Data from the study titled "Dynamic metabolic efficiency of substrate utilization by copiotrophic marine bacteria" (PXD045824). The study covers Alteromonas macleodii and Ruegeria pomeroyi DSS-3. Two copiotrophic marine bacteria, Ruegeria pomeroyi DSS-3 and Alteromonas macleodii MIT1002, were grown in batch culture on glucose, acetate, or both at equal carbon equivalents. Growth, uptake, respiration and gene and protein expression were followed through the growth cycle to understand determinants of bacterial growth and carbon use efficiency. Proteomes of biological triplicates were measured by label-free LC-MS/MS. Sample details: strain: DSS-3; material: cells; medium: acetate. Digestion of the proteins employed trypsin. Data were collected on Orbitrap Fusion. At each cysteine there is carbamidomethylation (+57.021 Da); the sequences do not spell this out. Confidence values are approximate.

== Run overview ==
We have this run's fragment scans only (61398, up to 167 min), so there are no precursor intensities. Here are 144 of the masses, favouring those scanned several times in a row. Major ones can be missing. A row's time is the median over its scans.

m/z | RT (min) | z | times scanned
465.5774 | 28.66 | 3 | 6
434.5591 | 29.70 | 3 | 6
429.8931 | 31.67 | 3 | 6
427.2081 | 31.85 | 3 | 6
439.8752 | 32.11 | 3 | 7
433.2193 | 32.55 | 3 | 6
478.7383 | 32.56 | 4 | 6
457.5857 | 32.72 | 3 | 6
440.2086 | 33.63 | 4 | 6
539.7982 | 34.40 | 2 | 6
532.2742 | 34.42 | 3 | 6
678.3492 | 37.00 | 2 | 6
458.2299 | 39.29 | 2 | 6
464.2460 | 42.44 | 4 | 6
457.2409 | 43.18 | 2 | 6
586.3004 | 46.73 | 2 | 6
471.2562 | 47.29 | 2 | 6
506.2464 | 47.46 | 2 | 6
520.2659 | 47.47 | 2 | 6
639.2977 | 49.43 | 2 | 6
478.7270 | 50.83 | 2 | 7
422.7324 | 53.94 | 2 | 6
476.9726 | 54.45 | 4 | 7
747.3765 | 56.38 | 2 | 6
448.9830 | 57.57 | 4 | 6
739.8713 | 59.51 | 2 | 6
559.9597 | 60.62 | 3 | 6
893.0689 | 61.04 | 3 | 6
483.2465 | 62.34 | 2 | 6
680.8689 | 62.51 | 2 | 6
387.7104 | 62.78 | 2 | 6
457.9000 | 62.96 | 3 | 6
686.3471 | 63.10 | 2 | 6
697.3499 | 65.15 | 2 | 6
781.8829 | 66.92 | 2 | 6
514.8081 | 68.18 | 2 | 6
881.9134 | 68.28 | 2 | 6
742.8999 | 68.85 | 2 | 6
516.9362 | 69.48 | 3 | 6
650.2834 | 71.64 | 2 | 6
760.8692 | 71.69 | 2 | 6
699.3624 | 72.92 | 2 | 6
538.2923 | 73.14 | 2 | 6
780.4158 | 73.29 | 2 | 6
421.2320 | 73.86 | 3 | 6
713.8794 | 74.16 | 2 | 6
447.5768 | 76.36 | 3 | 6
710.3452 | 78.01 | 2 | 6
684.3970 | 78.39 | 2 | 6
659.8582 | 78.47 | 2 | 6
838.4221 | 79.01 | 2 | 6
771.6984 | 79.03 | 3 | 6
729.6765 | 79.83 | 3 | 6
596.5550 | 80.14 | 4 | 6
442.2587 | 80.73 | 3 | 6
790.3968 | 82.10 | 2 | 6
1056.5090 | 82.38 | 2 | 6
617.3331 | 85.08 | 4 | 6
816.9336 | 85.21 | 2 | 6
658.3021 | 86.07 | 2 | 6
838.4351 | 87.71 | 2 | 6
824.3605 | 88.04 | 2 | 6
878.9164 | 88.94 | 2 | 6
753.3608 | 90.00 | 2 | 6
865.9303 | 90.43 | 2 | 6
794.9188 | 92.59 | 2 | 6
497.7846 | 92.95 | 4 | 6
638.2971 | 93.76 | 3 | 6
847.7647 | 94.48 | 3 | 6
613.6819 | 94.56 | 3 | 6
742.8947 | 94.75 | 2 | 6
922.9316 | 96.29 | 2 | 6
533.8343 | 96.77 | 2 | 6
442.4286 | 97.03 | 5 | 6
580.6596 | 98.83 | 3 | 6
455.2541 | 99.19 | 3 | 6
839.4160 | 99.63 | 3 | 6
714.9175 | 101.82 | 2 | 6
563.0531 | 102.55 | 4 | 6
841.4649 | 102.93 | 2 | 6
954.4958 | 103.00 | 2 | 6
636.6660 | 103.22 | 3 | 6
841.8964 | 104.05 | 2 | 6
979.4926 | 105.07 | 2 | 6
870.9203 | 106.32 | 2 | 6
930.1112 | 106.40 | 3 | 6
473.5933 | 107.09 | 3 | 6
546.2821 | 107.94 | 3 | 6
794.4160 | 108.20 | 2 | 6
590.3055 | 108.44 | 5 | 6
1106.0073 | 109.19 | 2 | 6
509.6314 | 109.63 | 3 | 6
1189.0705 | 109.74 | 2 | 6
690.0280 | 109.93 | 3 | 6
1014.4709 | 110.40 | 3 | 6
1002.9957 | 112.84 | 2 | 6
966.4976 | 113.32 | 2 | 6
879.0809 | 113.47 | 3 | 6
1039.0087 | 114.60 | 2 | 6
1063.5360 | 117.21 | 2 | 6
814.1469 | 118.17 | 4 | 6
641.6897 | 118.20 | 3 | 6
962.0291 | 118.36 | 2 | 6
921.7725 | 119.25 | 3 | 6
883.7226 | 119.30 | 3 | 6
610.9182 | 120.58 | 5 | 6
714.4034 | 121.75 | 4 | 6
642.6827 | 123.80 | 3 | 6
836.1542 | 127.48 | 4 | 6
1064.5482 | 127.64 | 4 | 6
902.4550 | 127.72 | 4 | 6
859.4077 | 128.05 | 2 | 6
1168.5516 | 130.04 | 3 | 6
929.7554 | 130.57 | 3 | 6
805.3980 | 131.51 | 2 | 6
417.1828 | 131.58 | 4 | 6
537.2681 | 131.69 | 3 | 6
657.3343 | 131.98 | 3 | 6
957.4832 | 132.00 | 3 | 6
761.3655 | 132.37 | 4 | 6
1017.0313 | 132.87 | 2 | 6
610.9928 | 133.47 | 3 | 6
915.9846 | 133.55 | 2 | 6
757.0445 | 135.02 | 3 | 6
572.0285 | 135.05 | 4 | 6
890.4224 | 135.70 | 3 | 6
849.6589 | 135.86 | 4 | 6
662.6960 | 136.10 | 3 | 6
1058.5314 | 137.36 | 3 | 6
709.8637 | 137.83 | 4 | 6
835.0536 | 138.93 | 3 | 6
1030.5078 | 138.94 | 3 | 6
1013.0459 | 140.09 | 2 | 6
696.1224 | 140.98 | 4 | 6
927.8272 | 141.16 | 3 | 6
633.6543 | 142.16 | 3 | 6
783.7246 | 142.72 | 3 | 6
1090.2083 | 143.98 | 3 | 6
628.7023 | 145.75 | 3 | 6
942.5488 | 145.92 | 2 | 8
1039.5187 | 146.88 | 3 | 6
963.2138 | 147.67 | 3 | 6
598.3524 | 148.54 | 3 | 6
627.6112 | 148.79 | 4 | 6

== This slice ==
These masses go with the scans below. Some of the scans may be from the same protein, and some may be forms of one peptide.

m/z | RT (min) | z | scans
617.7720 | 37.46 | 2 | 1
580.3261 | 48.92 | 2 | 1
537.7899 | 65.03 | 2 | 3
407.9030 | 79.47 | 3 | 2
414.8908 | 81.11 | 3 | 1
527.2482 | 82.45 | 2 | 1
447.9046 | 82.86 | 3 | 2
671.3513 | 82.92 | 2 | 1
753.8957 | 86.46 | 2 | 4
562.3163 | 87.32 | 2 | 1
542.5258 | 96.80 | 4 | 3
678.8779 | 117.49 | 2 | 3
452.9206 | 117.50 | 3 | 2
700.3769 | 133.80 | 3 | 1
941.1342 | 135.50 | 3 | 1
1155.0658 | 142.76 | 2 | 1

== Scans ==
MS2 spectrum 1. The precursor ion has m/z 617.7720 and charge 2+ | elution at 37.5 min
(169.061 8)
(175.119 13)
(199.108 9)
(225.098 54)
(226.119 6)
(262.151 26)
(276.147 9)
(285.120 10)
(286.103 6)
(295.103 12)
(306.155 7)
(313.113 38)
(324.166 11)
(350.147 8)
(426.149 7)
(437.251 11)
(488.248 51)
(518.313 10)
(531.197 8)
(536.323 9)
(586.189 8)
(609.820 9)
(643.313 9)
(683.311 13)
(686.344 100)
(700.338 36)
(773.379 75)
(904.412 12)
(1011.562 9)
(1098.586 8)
Peptide call: EGGSMSPTPESR
Conf.: firm
Close rivals: none close
Fragment matches: 169.061 (b2-H2O) | 175.119 (y1) | 199.108 (internal PT) | 262.151 (y2) | 313.113 (b4-H2O) | 488.248 (y4) | 686.344 (y6) | 773.379 (y7) | 904.412 (y8)

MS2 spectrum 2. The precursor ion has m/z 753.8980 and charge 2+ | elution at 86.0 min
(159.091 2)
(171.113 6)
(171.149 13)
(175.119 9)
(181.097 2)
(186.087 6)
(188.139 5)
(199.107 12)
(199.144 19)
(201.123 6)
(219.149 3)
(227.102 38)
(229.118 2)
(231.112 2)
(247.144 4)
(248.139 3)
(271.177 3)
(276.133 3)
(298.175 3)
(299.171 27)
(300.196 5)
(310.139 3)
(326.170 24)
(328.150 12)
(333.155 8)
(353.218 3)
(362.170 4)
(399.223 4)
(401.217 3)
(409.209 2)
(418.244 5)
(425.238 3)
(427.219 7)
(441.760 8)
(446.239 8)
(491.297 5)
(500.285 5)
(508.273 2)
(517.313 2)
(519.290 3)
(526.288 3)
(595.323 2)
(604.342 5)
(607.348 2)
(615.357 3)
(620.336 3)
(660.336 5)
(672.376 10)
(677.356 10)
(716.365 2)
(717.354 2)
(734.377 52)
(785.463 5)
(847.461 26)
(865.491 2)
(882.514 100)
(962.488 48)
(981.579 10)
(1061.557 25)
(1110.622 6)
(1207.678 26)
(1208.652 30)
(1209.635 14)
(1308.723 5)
Peptide call: LGQFVDIGGTSGTVR
Conf.: firm
Close rivals: none close
Fragment matches: 171.113 (b2) | 175.119 (y1) | 271.177 (a3) | 299.171 (b3) | 333.155 (internal GQF) | 362.170 (internal FVD) | 418.244 (a4) | 446.239 (b4) | 519.290 (y5) | 620.336 (y6) | 660.336 (b6) | 677.356 (y7) | 716.365 (y8-H2O) | 717.354 (y8-NH3) | 734.377 (y8) | 847.461 (y9) | 962.488 (y10) | 1061.557 (y11)
Likely interfering peptide: VVTPEVPLGGAQAIR (2+), giving 199.144 (b2) | 526.288 (b5) | 615.357 (y6) | 672.376 (y7) | 785.463 (y8) | 882.514 (y9) | 981.579 (y10) | 1110.622 (y11) | 1207.678 (y12) | 1308.723 (y13)

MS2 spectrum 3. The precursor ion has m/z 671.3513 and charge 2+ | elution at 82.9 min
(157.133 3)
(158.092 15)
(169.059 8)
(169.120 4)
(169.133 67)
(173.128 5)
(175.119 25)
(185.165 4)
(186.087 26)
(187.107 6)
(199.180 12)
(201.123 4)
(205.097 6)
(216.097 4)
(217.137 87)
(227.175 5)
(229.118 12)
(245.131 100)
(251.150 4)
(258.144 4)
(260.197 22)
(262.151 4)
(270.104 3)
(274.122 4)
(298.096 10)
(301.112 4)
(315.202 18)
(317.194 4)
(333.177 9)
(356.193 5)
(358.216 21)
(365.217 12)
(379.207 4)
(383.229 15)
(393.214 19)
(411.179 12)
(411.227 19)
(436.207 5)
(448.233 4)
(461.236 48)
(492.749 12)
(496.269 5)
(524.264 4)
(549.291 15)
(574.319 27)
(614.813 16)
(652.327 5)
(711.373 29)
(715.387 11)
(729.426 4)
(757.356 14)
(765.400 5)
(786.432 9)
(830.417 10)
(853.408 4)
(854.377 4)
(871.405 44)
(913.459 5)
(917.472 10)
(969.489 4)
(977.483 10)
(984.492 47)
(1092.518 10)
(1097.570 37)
Peptide call: LMILCHLGAGEK
Conf.: firm
Close rivals: none close
Fragment matches: 186.087 (internal GAG) | 199.180 (internal IL-CO) | 217.137 (a2) | 227.175 (internal IL) | 245.131 (b2) | 251.150 (internal HL) | 258.144 (y2-H2O) | 270.104 (internal CH-CO) | 274.122 (internal LC) | 298.096 (internal CH) | 333.177 (y3) | 356.193 (y7^2) | 358.216 (b3) | 379.207 (internal HLGA) | 411.179 (internal LCH) | 436.207 (y8^2) | 461.236 (y5) | 492.749 (y9^2) | 524.264 (internal ILCH) | 549.291 (y10^2) | 574.319 (y6) | 614.813 (y11^2) | 711.373 (y7) | 854.377 (y8-NH3) | 871.405 (y8) | 984.492 (y9) | 1097.570 (y10)

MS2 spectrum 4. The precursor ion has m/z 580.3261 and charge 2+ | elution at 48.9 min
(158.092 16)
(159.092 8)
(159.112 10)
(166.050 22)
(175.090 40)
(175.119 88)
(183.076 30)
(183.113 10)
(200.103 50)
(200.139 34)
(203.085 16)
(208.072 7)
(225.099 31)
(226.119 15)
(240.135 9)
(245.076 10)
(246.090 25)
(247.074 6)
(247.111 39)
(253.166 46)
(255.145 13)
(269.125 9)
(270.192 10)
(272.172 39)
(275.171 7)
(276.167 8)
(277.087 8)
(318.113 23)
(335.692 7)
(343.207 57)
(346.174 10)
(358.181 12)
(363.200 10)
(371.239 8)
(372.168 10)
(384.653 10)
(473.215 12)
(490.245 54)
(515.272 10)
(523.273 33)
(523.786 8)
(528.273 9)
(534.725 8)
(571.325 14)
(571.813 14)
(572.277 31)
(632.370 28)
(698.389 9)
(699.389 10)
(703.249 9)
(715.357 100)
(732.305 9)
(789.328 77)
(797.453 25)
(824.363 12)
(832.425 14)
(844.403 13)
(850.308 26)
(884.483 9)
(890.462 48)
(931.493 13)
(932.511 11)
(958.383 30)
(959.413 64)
Peptide call: LREEGLVSTR
Conf.: firm
Close rivals: none close
Fragment matches: 158.092 (y1-NH3) | 175.119 (y1) | 253.166 (b2-NH3) | 270.192 (b2) | 276.167 (y2) | 346.174 (y3-NH3) | 363.200 (y3) | 371.239 (a3) | 515.272 (y9-NH3^2) | 523.786 (y9^2) | 528.273 (b4) | 571.325 (prec-H2O^2) | 571.813 (prec-NH3^2) | 632.370 (y6) | 698.389 (b6) | 797.453 (b7) | 884.483 (b8) | 890.462 (y8)
Likely interfering peptide: AMDEPQPMSR (2+), giving 203.085 (b2) | 318.113 (b3) | 490.245 (y4) | 715.357 (y6) | 844.403 (y7)

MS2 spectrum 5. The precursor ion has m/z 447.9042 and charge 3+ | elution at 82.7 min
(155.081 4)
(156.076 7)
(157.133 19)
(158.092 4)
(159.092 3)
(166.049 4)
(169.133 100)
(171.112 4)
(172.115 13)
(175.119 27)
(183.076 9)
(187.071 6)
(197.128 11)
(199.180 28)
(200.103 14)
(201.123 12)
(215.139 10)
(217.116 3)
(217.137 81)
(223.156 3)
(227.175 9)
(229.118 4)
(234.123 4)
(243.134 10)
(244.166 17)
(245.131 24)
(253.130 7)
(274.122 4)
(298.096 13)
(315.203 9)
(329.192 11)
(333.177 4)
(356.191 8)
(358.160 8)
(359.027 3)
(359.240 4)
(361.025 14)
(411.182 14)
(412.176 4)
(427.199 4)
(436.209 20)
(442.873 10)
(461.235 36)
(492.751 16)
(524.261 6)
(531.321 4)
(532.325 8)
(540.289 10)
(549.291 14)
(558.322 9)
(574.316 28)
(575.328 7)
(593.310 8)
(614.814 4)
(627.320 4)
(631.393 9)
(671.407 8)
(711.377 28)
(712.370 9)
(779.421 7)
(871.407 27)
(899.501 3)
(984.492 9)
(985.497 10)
Same neutral mass as scan 3, at another charge and at about the same time. The peaks in common include that scan's y7, y7^2, y8, y8^2, y9, y9^2, y10^2 and y11^2.
Peptide call: LMILCHLGAGEK
Conf.: firm
Close rivals: none close
Fragment matches: 217.137 (a2) | 245.131 (b2) | 333.177 (y3) | 356.191 (y7^2) | 411.182 (internal LCH) | 427.199 (y8-H2O^2) | 436.209 (y8^2) | 461.235 (y5) | 492.751 (y9^2) | 524.261 (internal ILCH) | 540.289 (y10-H2O^2) | 549.291 (y10^2) | 574.316 (y6) | 614.814 (y11^2) | 711.377 (y7) | 871.407 (y8) | 984.492 (y9) | 985.497 (y9 iso1)

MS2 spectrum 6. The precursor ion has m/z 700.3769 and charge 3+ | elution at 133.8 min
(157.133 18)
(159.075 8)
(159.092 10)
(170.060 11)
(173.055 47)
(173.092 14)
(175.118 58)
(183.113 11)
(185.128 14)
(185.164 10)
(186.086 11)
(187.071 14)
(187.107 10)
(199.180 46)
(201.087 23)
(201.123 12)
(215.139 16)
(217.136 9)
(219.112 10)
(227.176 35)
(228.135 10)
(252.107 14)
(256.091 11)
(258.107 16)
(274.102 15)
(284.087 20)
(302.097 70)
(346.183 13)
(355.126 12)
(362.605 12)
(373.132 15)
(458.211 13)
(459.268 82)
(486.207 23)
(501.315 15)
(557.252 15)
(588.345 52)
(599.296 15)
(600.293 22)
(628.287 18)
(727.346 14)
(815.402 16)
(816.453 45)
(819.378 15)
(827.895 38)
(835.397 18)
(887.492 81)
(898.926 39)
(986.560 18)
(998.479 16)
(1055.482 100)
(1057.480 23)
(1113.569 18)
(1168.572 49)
Peptide call: IIVCVDDLANVADLSAAALR
Conf.: good
Close rivals: none close
Fragment matches: 175.118 (y1) | 199.180 (a2) | 227.176 (b2) | 501.315 (y5) | 588.345 (y6) | 815.402 (b7) | 816.453 (y8) | 887.492 (y9) | 986.560 (y10) | 1113.569 (b10)
Likely interfering peptide: DGEAASFGGHIGYNFDLGNR (3+), giving 173.055 (b2) | 302.097 (b3) | 346.183 (y3) | 373.132 (b4) | 459.268 (y4) | 1055.482 (y9) | 1168.572 (y10)

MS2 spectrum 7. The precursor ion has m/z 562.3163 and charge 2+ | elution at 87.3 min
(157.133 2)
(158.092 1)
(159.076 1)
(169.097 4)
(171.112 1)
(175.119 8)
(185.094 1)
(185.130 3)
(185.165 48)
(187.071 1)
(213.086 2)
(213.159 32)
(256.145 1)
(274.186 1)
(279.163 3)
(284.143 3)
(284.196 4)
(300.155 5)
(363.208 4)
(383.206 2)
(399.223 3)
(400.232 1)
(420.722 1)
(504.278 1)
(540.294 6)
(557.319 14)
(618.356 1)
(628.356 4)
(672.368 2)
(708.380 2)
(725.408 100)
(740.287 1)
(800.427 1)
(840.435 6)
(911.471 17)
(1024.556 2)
Peptide call: VLADPAPWVR
Conf.: firm
Close rivals: none close
Fragment matches: 157.133 (internal LA-CO) | 158.092 (y1-NH3) | 159.076 (internal AD-CO) | 169.097 (internal PA) | 175.119 (y1) | 185.094 (internal DP-CO) | 185.130 (internal LA) | 185.165 (a2) | 187.071 (internal AD) | 213.086 (internal DP) | 213.159 (b2) | 274.186 (y2) | 284.196 (b3) | 300.155 (internal LAD) | 363.208 (y6^2) | 383.206 (internal PWV) | 399.223 (b4) | 420.722 (y7^2) | 540.294 (y4-NH3) | 557.319 (y4) | 628.356 (y5) | 708.380 (y6-NH3) | 725.408 (y6) | 840.435 (y7) | 911.471 (y8) | 1024.556 (y9)

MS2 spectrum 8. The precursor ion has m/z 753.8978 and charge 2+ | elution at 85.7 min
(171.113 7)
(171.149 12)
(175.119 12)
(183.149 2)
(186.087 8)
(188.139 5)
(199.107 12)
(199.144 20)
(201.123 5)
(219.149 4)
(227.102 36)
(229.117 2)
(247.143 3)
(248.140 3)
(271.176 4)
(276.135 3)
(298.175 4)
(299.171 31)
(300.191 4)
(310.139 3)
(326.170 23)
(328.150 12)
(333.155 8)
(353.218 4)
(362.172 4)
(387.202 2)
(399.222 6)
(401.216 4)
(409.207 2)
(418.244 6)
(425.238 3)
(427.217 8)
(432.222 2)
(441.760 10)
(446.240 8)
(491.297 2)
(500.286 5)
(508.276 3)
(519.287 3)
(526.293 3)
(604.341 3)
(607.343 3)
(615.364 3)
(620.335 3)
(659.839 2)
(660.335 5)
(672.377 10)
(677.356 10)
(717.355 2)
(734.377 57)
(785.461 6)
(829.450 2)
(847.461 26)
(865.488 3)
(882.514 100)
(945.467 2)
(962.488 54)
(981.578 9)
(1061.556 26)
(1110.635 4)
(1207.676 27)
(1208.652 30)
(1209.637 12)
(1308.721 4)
Same precursor as scan 2 and at about the same time. Recurring here: that scan's y1, y5, y6, y7, y8, y9, y10 and y11.
Peptide call: LGQFVDIGGTSGTVR
Conf.: firm
Close rivals: none close
Fragment matches: 171.113 (b2) | 175.119 (y1) | 271.176 (a3) | 299.171 (b3) | 333.155 (internal GQF) | 362.172 (internal FVD) | 418.244 (a4) | 432.222 (internal GQFV) | 446.240 (b4) | 519.287 (y5) | 620.335 (y6) | 659.839 (y13-H2O^2) | 660.335 (b6) | 677.356 (y7) | 717.355 (y8-NH3) | 734.377 (y8) | 829.450 (y9-H2O) | 847.461 (y9) | 945.467 (y10-NH3) | 962.488 (y10) | 1061.556 (y11)
Likely interfering peptide: VVTPEVPLGGAQAIR (2+), giving 199.144 (b2) | 300.191 (b3) | 672.377 (y7) | 785.461 (y8) | 882.514 (y9) | 981.578 (y10) | 1207.676 (y12) | 1308.721 (y13)

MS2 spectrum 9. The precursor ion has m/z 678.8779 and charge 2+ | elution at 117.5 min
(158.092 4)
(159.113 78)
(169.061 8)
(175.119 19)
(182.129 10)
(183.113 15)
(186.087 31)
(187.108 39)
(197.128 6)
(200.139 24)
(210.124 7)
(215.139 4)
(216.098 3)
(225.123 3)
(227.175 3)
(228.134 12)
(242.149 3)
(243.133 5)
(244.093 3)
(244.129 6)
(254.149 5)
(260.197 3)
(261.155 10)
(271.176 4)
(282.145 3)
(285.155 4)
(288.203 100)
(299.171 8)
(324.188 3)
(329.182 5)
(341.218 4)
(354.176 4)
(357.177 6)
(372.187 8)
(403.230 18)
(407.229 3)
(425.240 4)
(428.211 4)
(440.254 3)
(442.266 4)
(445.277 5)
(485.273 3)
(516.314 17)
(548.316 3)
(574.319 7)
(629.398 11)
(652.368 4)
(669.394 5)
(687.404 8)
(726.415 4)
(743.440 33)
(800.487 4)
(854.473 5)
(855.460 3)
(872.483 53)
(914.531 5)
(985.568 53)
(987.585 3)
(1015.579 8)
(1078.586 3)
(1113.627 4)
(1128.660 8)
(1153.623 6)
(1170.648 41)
Peptide call: SVGQLENLLDIR
Conf.: firm
Close rivals: none close
Fragment matches: 158.092 (y1-NH3) | 159.113 (a2) | 175.119 (y1) | 186.087 (internal GQ) | 187.108 (b2) | 200.139 (internal NL-CO) | 215.139 (internal LE-CO) | 216.098 (internal EN-CO) | 225.123 (internal LE-H2O) | 227.175 (internal LL) | 228.134 (internal NL) | 242.149 (internal QL) | 243.133 (internal LE) | 244.093 (internal EN) | 244.129 (b3) | 271.176 (y2-NH3) | 285.155 (internal VGQ) | 288.203 (y2) | 299.171 (internal GQL) | 341.218 (internal NLL) | 354.176 (b4-H2O) | 357.177 (internal LEN) | 372.187 (b4) | 403.230 (y3) | 428.211 (internal GQLE) | 485.273 (b5) | 516.314 (y4) | 548.316 (y9-H2O^2) | 629.398 (y5) | 726.415 (y6-NH3) | 743.440 (y6) | 854.473 (y7-H2O) | 855.460 (y7-NH3) | 872.483 (y7) | 985.568 (y8) | 1113.627 (y9) | 1153.623 (y10-NH3) | 1170.648 (y10)

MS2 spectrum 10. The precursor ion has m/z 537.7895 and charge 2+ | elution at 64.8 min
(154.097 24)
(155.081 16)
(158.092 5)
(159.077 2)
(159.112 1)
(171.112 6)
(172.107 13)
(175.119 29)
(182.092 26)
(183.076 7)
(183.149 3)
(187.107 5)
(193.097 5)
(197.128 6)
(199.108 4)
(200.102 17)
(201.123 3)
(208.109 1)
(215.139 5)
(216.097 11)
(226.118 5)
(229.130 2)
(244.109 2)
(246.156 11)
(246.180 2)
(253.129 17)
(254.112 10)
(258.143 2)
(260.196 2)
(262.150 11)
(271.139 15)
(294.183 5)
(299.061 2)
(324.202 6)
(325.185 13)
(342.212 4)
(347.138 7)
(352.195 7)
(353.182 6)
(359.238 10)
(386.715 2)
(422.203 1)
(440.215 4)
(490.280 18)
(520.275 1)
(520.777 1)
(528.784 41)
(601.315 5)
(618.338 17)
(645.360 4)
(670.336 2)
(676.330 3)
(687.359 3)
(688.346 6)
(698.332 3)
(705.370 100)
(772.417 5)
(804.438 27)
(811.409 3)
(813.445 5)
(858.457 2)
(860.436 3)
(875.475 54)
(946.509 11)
Peptide call: QAAVSQMLAR
Conf.: firm
Close rivals: none close
Fragment matches: 158.092 (y1-NH3) | 159.112 (internal VS-CO) | 171.112 (internal AV) | 172.107 (a2) | 175.119 (y1) | 182.092 (b2-H2O) | 183.076 (b2-NH3) | 187.107 (internal VS) | 200.102 (b2) | 216.097 (internal SQ) | 229.130 (y2-NH3) | 246.156 (y2) | 253.129 (b3-H2O) | 254.112 (b3-NH3) | 258.143 (internal AVS) | 271.139 (b3) | 342.212 (y3-NH3) | 347.138 (internal SQM) | 352.195 (b4-H2O) | 353.182 (b4-NH3) | 359.238 (y3) | 440.215 (b5-NH3) | 490.280 (y4) | 528.784 (prec-H2O^2) | 601.315 (y5-NH3) | 618.338 (y5) | 687.359 (y6-H2O) | 688.346 (y6-NH3) | 698.332 (b7-H2O) | 705.370 (y6) | 804.438 (y7) | 811.409 (b8-H2O) | 875.475 (y8) | 946.509 (y9)

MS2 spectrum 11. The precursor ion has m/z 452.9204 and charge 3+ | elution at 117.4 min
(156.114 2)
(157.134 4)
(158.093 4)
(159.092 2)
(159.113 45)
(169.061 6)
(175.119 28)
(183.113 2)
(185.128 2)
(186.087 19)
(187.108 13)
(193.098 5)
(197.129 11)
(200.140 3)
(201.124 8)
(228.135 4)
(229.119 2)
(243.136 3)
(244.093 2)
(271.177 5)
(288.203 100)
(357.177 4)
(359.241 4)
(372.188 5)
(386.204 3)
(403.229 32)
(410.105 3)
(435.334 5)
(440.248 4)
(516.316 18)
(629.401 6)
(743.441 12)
Same neutral mass as scan 9, at another charge and at about the same time. Shared peaks include scan 9's b2, b4, y1, y2, y3, y4, y5 and y6.
Peptide call: SVGQLENLLDIR
Conf.: firm
Close rivals: none close
Fragment matches: 158.093 (y1-NH3) | 159.113 (a2) | 175.119 (y1) | 186.087 (internal GQ) | 187.108 (b2) | 200.140 (internal NL-CO) | 201.124 (internal LD-CO) | 228.135 (internal NL) | 229.119 (internal LD) | 243.136 (internal LE) | 244.093 (internal EN) | 271.177 (y2-NH3) | 288.203 (y2) | 357.177 (internal LEN) | 372.188 (b4) | 386.204 (y3-NH3) | 403.229 (y3) | 516.316 (y4) | 629.401 (y5) | 743.441 (y6)

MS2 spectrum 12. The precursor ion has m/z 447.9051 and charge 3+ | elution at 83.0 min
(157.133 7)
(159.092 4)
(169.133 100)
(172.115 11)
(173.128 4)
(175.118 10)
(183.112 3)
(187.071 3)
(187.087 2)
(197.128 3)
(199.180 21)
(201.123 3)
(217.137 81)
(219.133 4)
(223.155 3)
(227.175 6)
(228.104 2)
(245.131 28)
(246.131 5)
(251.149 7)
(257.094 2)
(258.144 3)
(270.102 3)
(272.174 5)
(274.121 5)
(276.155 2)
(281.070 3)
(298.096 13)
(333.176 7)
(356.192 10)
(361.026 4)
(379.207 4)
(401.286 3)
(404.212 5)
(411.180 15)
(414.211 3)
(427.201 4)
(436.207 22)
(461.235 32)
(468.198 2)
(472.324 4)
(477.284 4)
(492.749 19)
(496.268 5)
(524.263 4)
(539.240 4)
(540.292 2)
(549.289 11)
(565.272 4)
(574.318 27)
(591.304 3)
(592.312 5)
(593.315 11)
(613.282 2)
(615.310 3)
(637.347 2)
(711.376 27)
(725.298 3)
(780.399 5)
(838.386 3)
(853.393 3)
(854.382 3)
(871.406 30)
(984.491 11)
Same precursor as scan 5 and at about the same time. Shared peaks include that scan's y6, y7, y7^2, y8, y8^2, y9, y9^2 and y10^2.
Peptide call: LMILCHLGAGEK
Conf.: firm
Close rivals: none close
Fragment matches: 187.071 (internal GE) | 199.180 (internal IL-CO) | 217.137 (a2) | 223.155 (internal HL-CO) | 227.175 (internal IL) | 245.131 (b2) | 251.149 (internal HL) | 258.144 (y2-H2O) | 270.102 (internal CH-CO) | 274.121 (internal LC) | 276.155 (y2) | 298.096 (internal CH) | 333.176 (y3) | 356.192 (y7^2) | 379.207 (internal HLGA) | 404.212 (y4) | 411.180 (internal LCH) | 427.201 (y8-H2O^2) | 436.207 (y8^2) | 461.235 (y5) | 468.198 (internal CHLG) | 492.749 (y9^2) | 496.268 (b9-H2O^2) | 524.263 (internal ILCH) | 549.289 (y10^2) | 574.318 (y6) | 711.376 (y7) | 853.393 (y8-H2O) | 854.382 (y8-NH3) | 871.406 (y8) | 984.491 (y9)

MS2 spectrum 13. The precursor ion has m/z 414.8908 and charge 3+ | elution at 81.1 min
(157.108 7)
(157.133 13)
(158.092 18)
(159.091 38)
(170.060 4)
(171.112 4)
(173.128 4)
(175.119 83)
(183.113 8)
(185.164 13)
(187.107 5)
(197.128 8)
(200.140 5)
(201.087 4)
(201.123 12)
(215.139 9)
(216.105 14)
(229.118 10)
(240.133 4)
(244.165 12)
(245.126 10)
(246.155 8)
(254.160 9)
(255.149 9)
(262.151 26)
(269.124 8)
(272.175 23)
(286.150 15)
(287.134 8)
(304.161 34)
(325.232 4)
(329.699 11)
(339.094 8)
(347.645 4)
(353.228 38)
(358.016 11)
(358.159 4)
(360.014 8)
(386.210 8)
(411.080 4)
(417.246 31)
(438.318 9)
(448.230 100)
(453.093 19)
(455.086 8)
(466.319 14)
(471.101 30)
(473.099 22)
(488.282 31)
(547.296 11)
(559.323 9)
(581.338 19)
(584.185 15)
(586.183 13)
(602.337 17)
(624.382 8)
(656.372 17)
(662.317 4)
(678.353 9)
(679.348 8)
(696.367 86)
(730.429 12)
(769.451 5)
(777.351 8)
Peptide call: RPVLDDVWSR
Conf.: firm
Close rivals: none close
Fragment matches: 157.108 (y1-H2O) | 158.092 (y1-NH3) | 159.091 (imm(W)) | 175.119 (y1) | 197.128 (internal PV) | 201.123 (internal LD-CO) | 216.105 (y3-NH3^2) | 229.118 (internal LD) | 245.126 (y2-NH3) | 254.160 (b2) | 262.151 (y2) | 325.232 (a3) | 353.228 (b3) | 438.318 (a4) | 448.230 (y3) | 466.319 (b4) | 547.296 (y4) | 581.338 (b5) | 662.317 (y5) | 678.353 (b6-H2O) | 679.348 (b6-NH3) | 696.367 (b6) | 777.351 (y6)

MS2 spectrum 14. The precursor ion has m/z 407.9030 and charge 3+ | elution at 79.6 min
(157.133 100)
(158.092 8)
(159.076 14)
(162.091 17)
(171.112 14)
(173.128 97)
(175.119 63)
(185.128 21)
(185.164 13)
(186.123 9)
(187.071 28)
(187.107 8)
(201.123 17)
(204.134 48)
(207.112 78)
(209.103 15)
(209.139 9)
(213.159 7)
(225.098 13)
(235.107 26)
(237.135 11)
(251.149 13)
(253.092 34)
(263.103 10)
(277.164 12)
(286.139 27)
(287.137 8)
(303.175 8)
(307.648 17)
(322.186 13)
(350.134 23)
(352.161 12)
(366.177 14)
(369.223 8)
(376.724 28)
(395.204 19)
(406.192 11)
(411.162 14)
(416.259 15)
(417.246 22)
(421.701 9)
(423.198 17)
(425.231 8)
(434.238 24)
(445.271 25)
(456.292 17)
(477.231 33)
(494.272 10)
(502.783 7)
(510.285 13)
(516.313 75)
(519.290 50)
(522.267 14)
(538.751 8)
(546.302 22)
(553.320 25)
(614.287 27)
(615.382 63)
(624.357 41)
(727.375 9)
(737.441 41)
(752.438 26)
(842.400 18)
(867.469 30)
Peptide call: ALGIDHVVLER
Conf.: firm
Close rivals: none close
Fragment matches: 157.133 (a2) | 158.092 (y1-NH3) | 175.119 (y1) | 185.128 (b2) | 286.139 (internal GID) | 287.137 (y2-NH3) | 352.161 (internal DHV) | 366.177 (internal IDH) | 376.724 (y6^2) | 417.246 (y3) | 423.198 (internal GIDH) | 425.231 (y7-H2O^2) | 434.238 (y7^2) | 510.285 (y9-H2O^2) | 516.313 (y4) | 519.290 (y9^2) | 615.382 (y5) | 752.438 (y6) | 867.469 (y7)
Likely interfering peptide: FSFDLHASDGK (3+), giving 204.134 (y2) | 235.107 (b2) | 406.192 (y4) | 477.231 (y5) | 614.287 (y6) | 727.375 (y7) | 842.400 (y8)

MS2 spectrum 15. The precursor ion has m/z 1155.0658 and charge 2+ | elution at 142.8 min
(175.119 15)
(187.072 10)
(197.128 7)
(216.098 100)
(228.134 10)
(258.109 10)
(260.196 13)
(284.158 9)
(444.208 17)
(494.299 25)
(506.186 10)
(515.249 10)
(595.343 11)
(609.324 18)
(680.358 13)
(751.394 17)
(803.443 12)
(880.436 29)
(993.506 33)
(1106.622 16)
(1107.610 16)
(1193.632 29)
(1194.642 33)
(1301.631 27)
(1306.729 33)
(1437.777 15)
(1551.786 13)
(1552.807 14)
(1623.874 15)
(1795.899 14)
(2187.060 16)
Peptide call: TNLDAGDANMLSLLEAADAYIK
Conf.: firm
Close rivals: none close
Fragment matches: 187.072 (internal DA) | 216.098 (b2) | 228.134 (internal NL) | 258.109 (internal AAD) | 260.196 (y2) | 444.208 (b4) | 494.299 (y4) | 515.249 (b5) | 609.324 (y5) | 680.358 (y6) | 751.394 (y7) | 880.436 (y8) | 993.506 (y9) | 1106.622 (y10) | 1193.632 (y11) | 1194.642 (y11 iso1) | 1306.729 (y12) | 1437.777 (y13) | 1551.786 (y14)

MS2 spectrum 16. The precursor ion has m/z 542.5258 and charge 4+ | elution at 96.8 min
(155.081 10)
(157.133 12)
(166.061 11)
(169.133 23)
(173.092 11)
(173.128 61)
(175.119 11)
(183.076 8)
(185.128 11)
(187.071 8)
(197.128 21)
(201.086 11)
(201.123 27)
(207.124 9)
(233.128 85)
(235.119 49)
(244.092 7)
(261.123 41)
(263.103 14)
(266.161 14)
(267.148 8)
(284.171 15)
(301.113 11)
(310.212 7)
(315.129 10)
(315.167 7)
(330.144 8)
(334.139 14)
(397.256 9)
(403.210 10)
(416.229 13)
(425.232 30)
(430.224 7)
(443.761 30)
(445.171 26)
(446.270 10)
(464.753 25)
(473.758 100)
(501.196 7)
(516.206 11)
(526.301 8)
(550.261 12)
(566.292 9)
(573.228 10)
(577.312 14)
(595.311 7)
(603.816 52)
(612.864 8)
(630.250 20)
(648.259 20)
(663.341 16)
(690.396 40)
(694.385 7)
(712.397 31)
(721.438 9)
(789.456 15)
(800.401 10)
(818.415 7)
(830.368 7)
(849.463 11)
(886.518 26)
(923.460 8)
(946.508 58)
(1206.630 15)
Peptide call: EAFDAGGISIPYPHSVEIHK
Conf.: good
Close rivals: none close
Fragment matches: 173.092 (a2) | 173.128 (internal IS-CO) | 183.076 (b2-H2O) | 187.071 (internal DA) | 201.086 (b2) | 201.123 (internal IS) | 207.124 (internal PH-CO) | 233.128 (internal PY-CO) | 235.119 (internal PH) | 244.092 (internal DAG) | 261.123 (internal PY) | 263.103 (internal FD) | 266.161 (y2-H2O) | 267.148 (y2-NH3) | 284.171 (y2) | 301.113 (internal DAGG) | 315.167 (internal GGIS) | 330.144 (b3-H2O) | 334.139 (internal AFD) | 397.256 (y3) | 416.229 (y7-H2O^2) | 425.232 (y7^2) | 445.171 (b4-H2O) | 464.753 (y8-H2O^2) | 473.758 (y8^2) | 516.206 (b5-H2O) | 526.301 (y4) | 550.261 (internal PHSVE) | 573.228 (b6-H2O) | 603.816 (y10^2) | 630.250 (b7-H2O) | 648.259 (b7) | 663.341 (internal PHSVEI) | 694.385 (y6-H2O) | 712.397 (y6) | 830.368 (b9-H2O) | 849.463 (y7) | 946.508 (y8) | 1206.630 (y10)

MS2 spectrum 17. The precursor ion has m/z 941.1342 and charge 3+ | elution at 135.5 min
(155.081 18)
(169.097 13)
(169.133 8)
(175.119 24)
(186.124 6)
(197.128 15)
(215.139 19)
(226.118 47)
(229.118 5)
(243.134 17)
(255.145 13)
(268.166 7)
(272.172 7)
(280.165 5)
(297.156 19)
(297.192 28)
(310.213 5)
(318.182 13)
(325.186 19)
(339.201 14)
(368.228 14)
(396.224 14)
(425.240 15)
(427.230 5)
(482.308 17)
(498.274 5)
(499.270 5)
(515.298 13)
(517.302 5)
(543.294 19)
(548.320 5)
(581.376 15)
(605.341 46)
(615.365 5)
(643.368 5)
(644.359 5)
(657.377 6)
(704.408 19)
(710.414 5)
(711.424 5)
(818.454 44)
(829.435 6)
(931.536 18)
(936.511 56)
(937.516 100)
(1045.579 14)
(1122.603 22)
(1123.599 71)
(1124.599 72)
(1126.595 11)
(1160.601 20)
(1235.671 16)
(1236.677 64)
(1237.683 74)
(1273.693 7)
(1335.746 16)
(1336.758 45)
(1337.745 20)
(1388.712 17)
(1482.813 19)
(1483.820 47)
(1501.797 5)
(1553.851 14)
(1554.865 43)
Peptide call: unassigned

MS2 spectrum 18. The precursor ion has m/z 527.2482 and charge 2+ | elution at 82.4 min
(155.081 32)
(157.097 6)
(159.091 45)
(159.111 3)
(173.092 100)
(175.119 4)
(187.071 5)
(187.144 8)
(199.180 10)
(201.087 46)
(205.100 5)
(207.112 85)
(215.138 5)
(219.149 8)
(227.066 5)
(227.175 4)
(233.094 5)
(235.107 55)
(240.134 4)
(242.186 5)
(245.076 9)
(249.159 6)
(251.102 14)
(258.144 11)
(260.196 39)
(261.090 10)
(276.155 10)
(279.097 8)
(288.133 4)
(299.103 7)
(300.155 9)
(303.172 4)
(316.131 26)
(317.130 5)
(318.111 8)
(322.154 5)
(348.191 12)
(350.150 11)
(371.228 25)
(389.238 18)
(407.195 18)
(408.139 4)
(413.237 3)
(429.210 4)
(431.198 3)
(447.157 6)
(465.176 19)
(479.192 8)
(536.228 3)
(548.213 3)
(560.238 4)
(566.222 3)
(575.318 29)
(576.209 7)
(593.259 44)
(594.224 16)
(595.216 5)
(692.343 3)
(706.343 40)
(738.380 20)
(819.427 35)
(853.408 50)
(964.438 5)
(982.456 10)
Peptide call: AEDYWELK
Conf.: firm
Close rivals: none close
Fragment matches: 159.091 (imm(W)) | 173.092 (a2) | 201.087 (b2) | 242.186 (y2-H2O) | 260.196 (y2) | 371.228 (y3-H2O) | 389.238 (y3) | 408.139 (internal EDY) | 429.210 (internal WEL) | 465.176 (internal DYW) | 479.192 (internal YWE) | 575.318 (y4) | 738.380 (y5) | 853.408 (y6) | 964.438 (y7-H2O) | 982.456 (y7)
Likely interfering peptide: AYLLGEMEK (2+), giving 235.107 (b2) | 276.155 (y2) | 348.191 (b3) | 407.195 (y3) | 593.259 (y5) | 706.343 (y6) | 819.427 (y7)

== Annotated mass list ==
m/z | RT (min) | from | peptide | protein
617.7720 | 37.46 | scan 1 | EGGSMSPTPESR | Transcriptional regulator, LysR family (Q5LX30)
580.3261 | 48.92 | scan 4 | LREEGLVSTR | Transcriptional regulator, ArsR family (Q5LKF4)
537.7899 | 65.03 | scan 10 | QAAVSQMLAR | Transcriptional regulator, ArsR family (Q5LKF4)
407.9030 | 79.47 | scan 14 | ALGIDHVVLER | Monooxygenase (Q5LM81)
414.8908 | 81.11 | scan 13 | RPVLDDVWSR | Transcriptional regulator, GntR family (Q5LSS6)
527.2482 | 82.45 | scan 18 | AEDYWELK | Small-conductance mechanosensitive channel (Q5LMR6)
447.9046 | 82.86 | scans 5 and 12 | LMILCHLGAGEK | Transcriptional regulator, ArsR family (Q5LKF4)
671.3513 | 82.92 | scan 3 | LMILCHLGAGEK | Transcriptional regulator, ArsR family (Q5LKF4)
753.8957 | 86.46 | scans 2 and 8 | LGQFVDIGGTSGTVR | Small-conductance mechanosensitive channel (Q5LMR6)
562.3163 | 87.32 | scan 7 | VLADPAPWVR | Small-conductance mechanosensitive channel (Q5LMR6)
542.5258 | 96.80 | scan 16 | EAFDAGGISIPYPHSVEIHK | Small-conductance mechanosensitive channel (Q5LMR6)
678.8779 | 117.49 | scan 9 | SVGQLENLLDIR | Transcriptional regulator, ArsR family (Q5LKF4)
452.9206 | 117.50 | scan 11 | SVGQLENLLDIR | Transcriptional regulator, ArsR family (Q5LKF4)
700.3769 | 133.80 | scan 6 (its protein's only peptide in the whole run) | IIVCVDDLANVADLSAAALR | 3-hydroxy-D-aspartate aldolase (Q5LL81) (rests on one peptide)
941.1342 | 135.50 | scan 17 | no label | -
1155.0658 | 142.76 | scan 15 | TNLDAGDANMLSLLEAADAYIK | Monooxygenase (Q5LM81)

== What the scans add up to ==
- Scans 2, 7, 8, 16 and 18: 4 peptides of Small-conductance mechanosensitive channel (SPO3496, Q5LMR6). These scans cover residues 120-134, 203-212, 231-238 and 247-266 of its 268 residues.
- Scans 3, 4, 5, 9, 10, 11 and 12: 4 peptides of Transcriptional regulator, ArsR family (SPOA0427, Q5LKF4). These scans cover residues 37-80 of its 110 residues.
- Scans 14 and 15: 2 peptides of Monooxygenase (SPO3682, Q5LM81). These scans cover residues 32-42 and 283-304 of its 424 residues.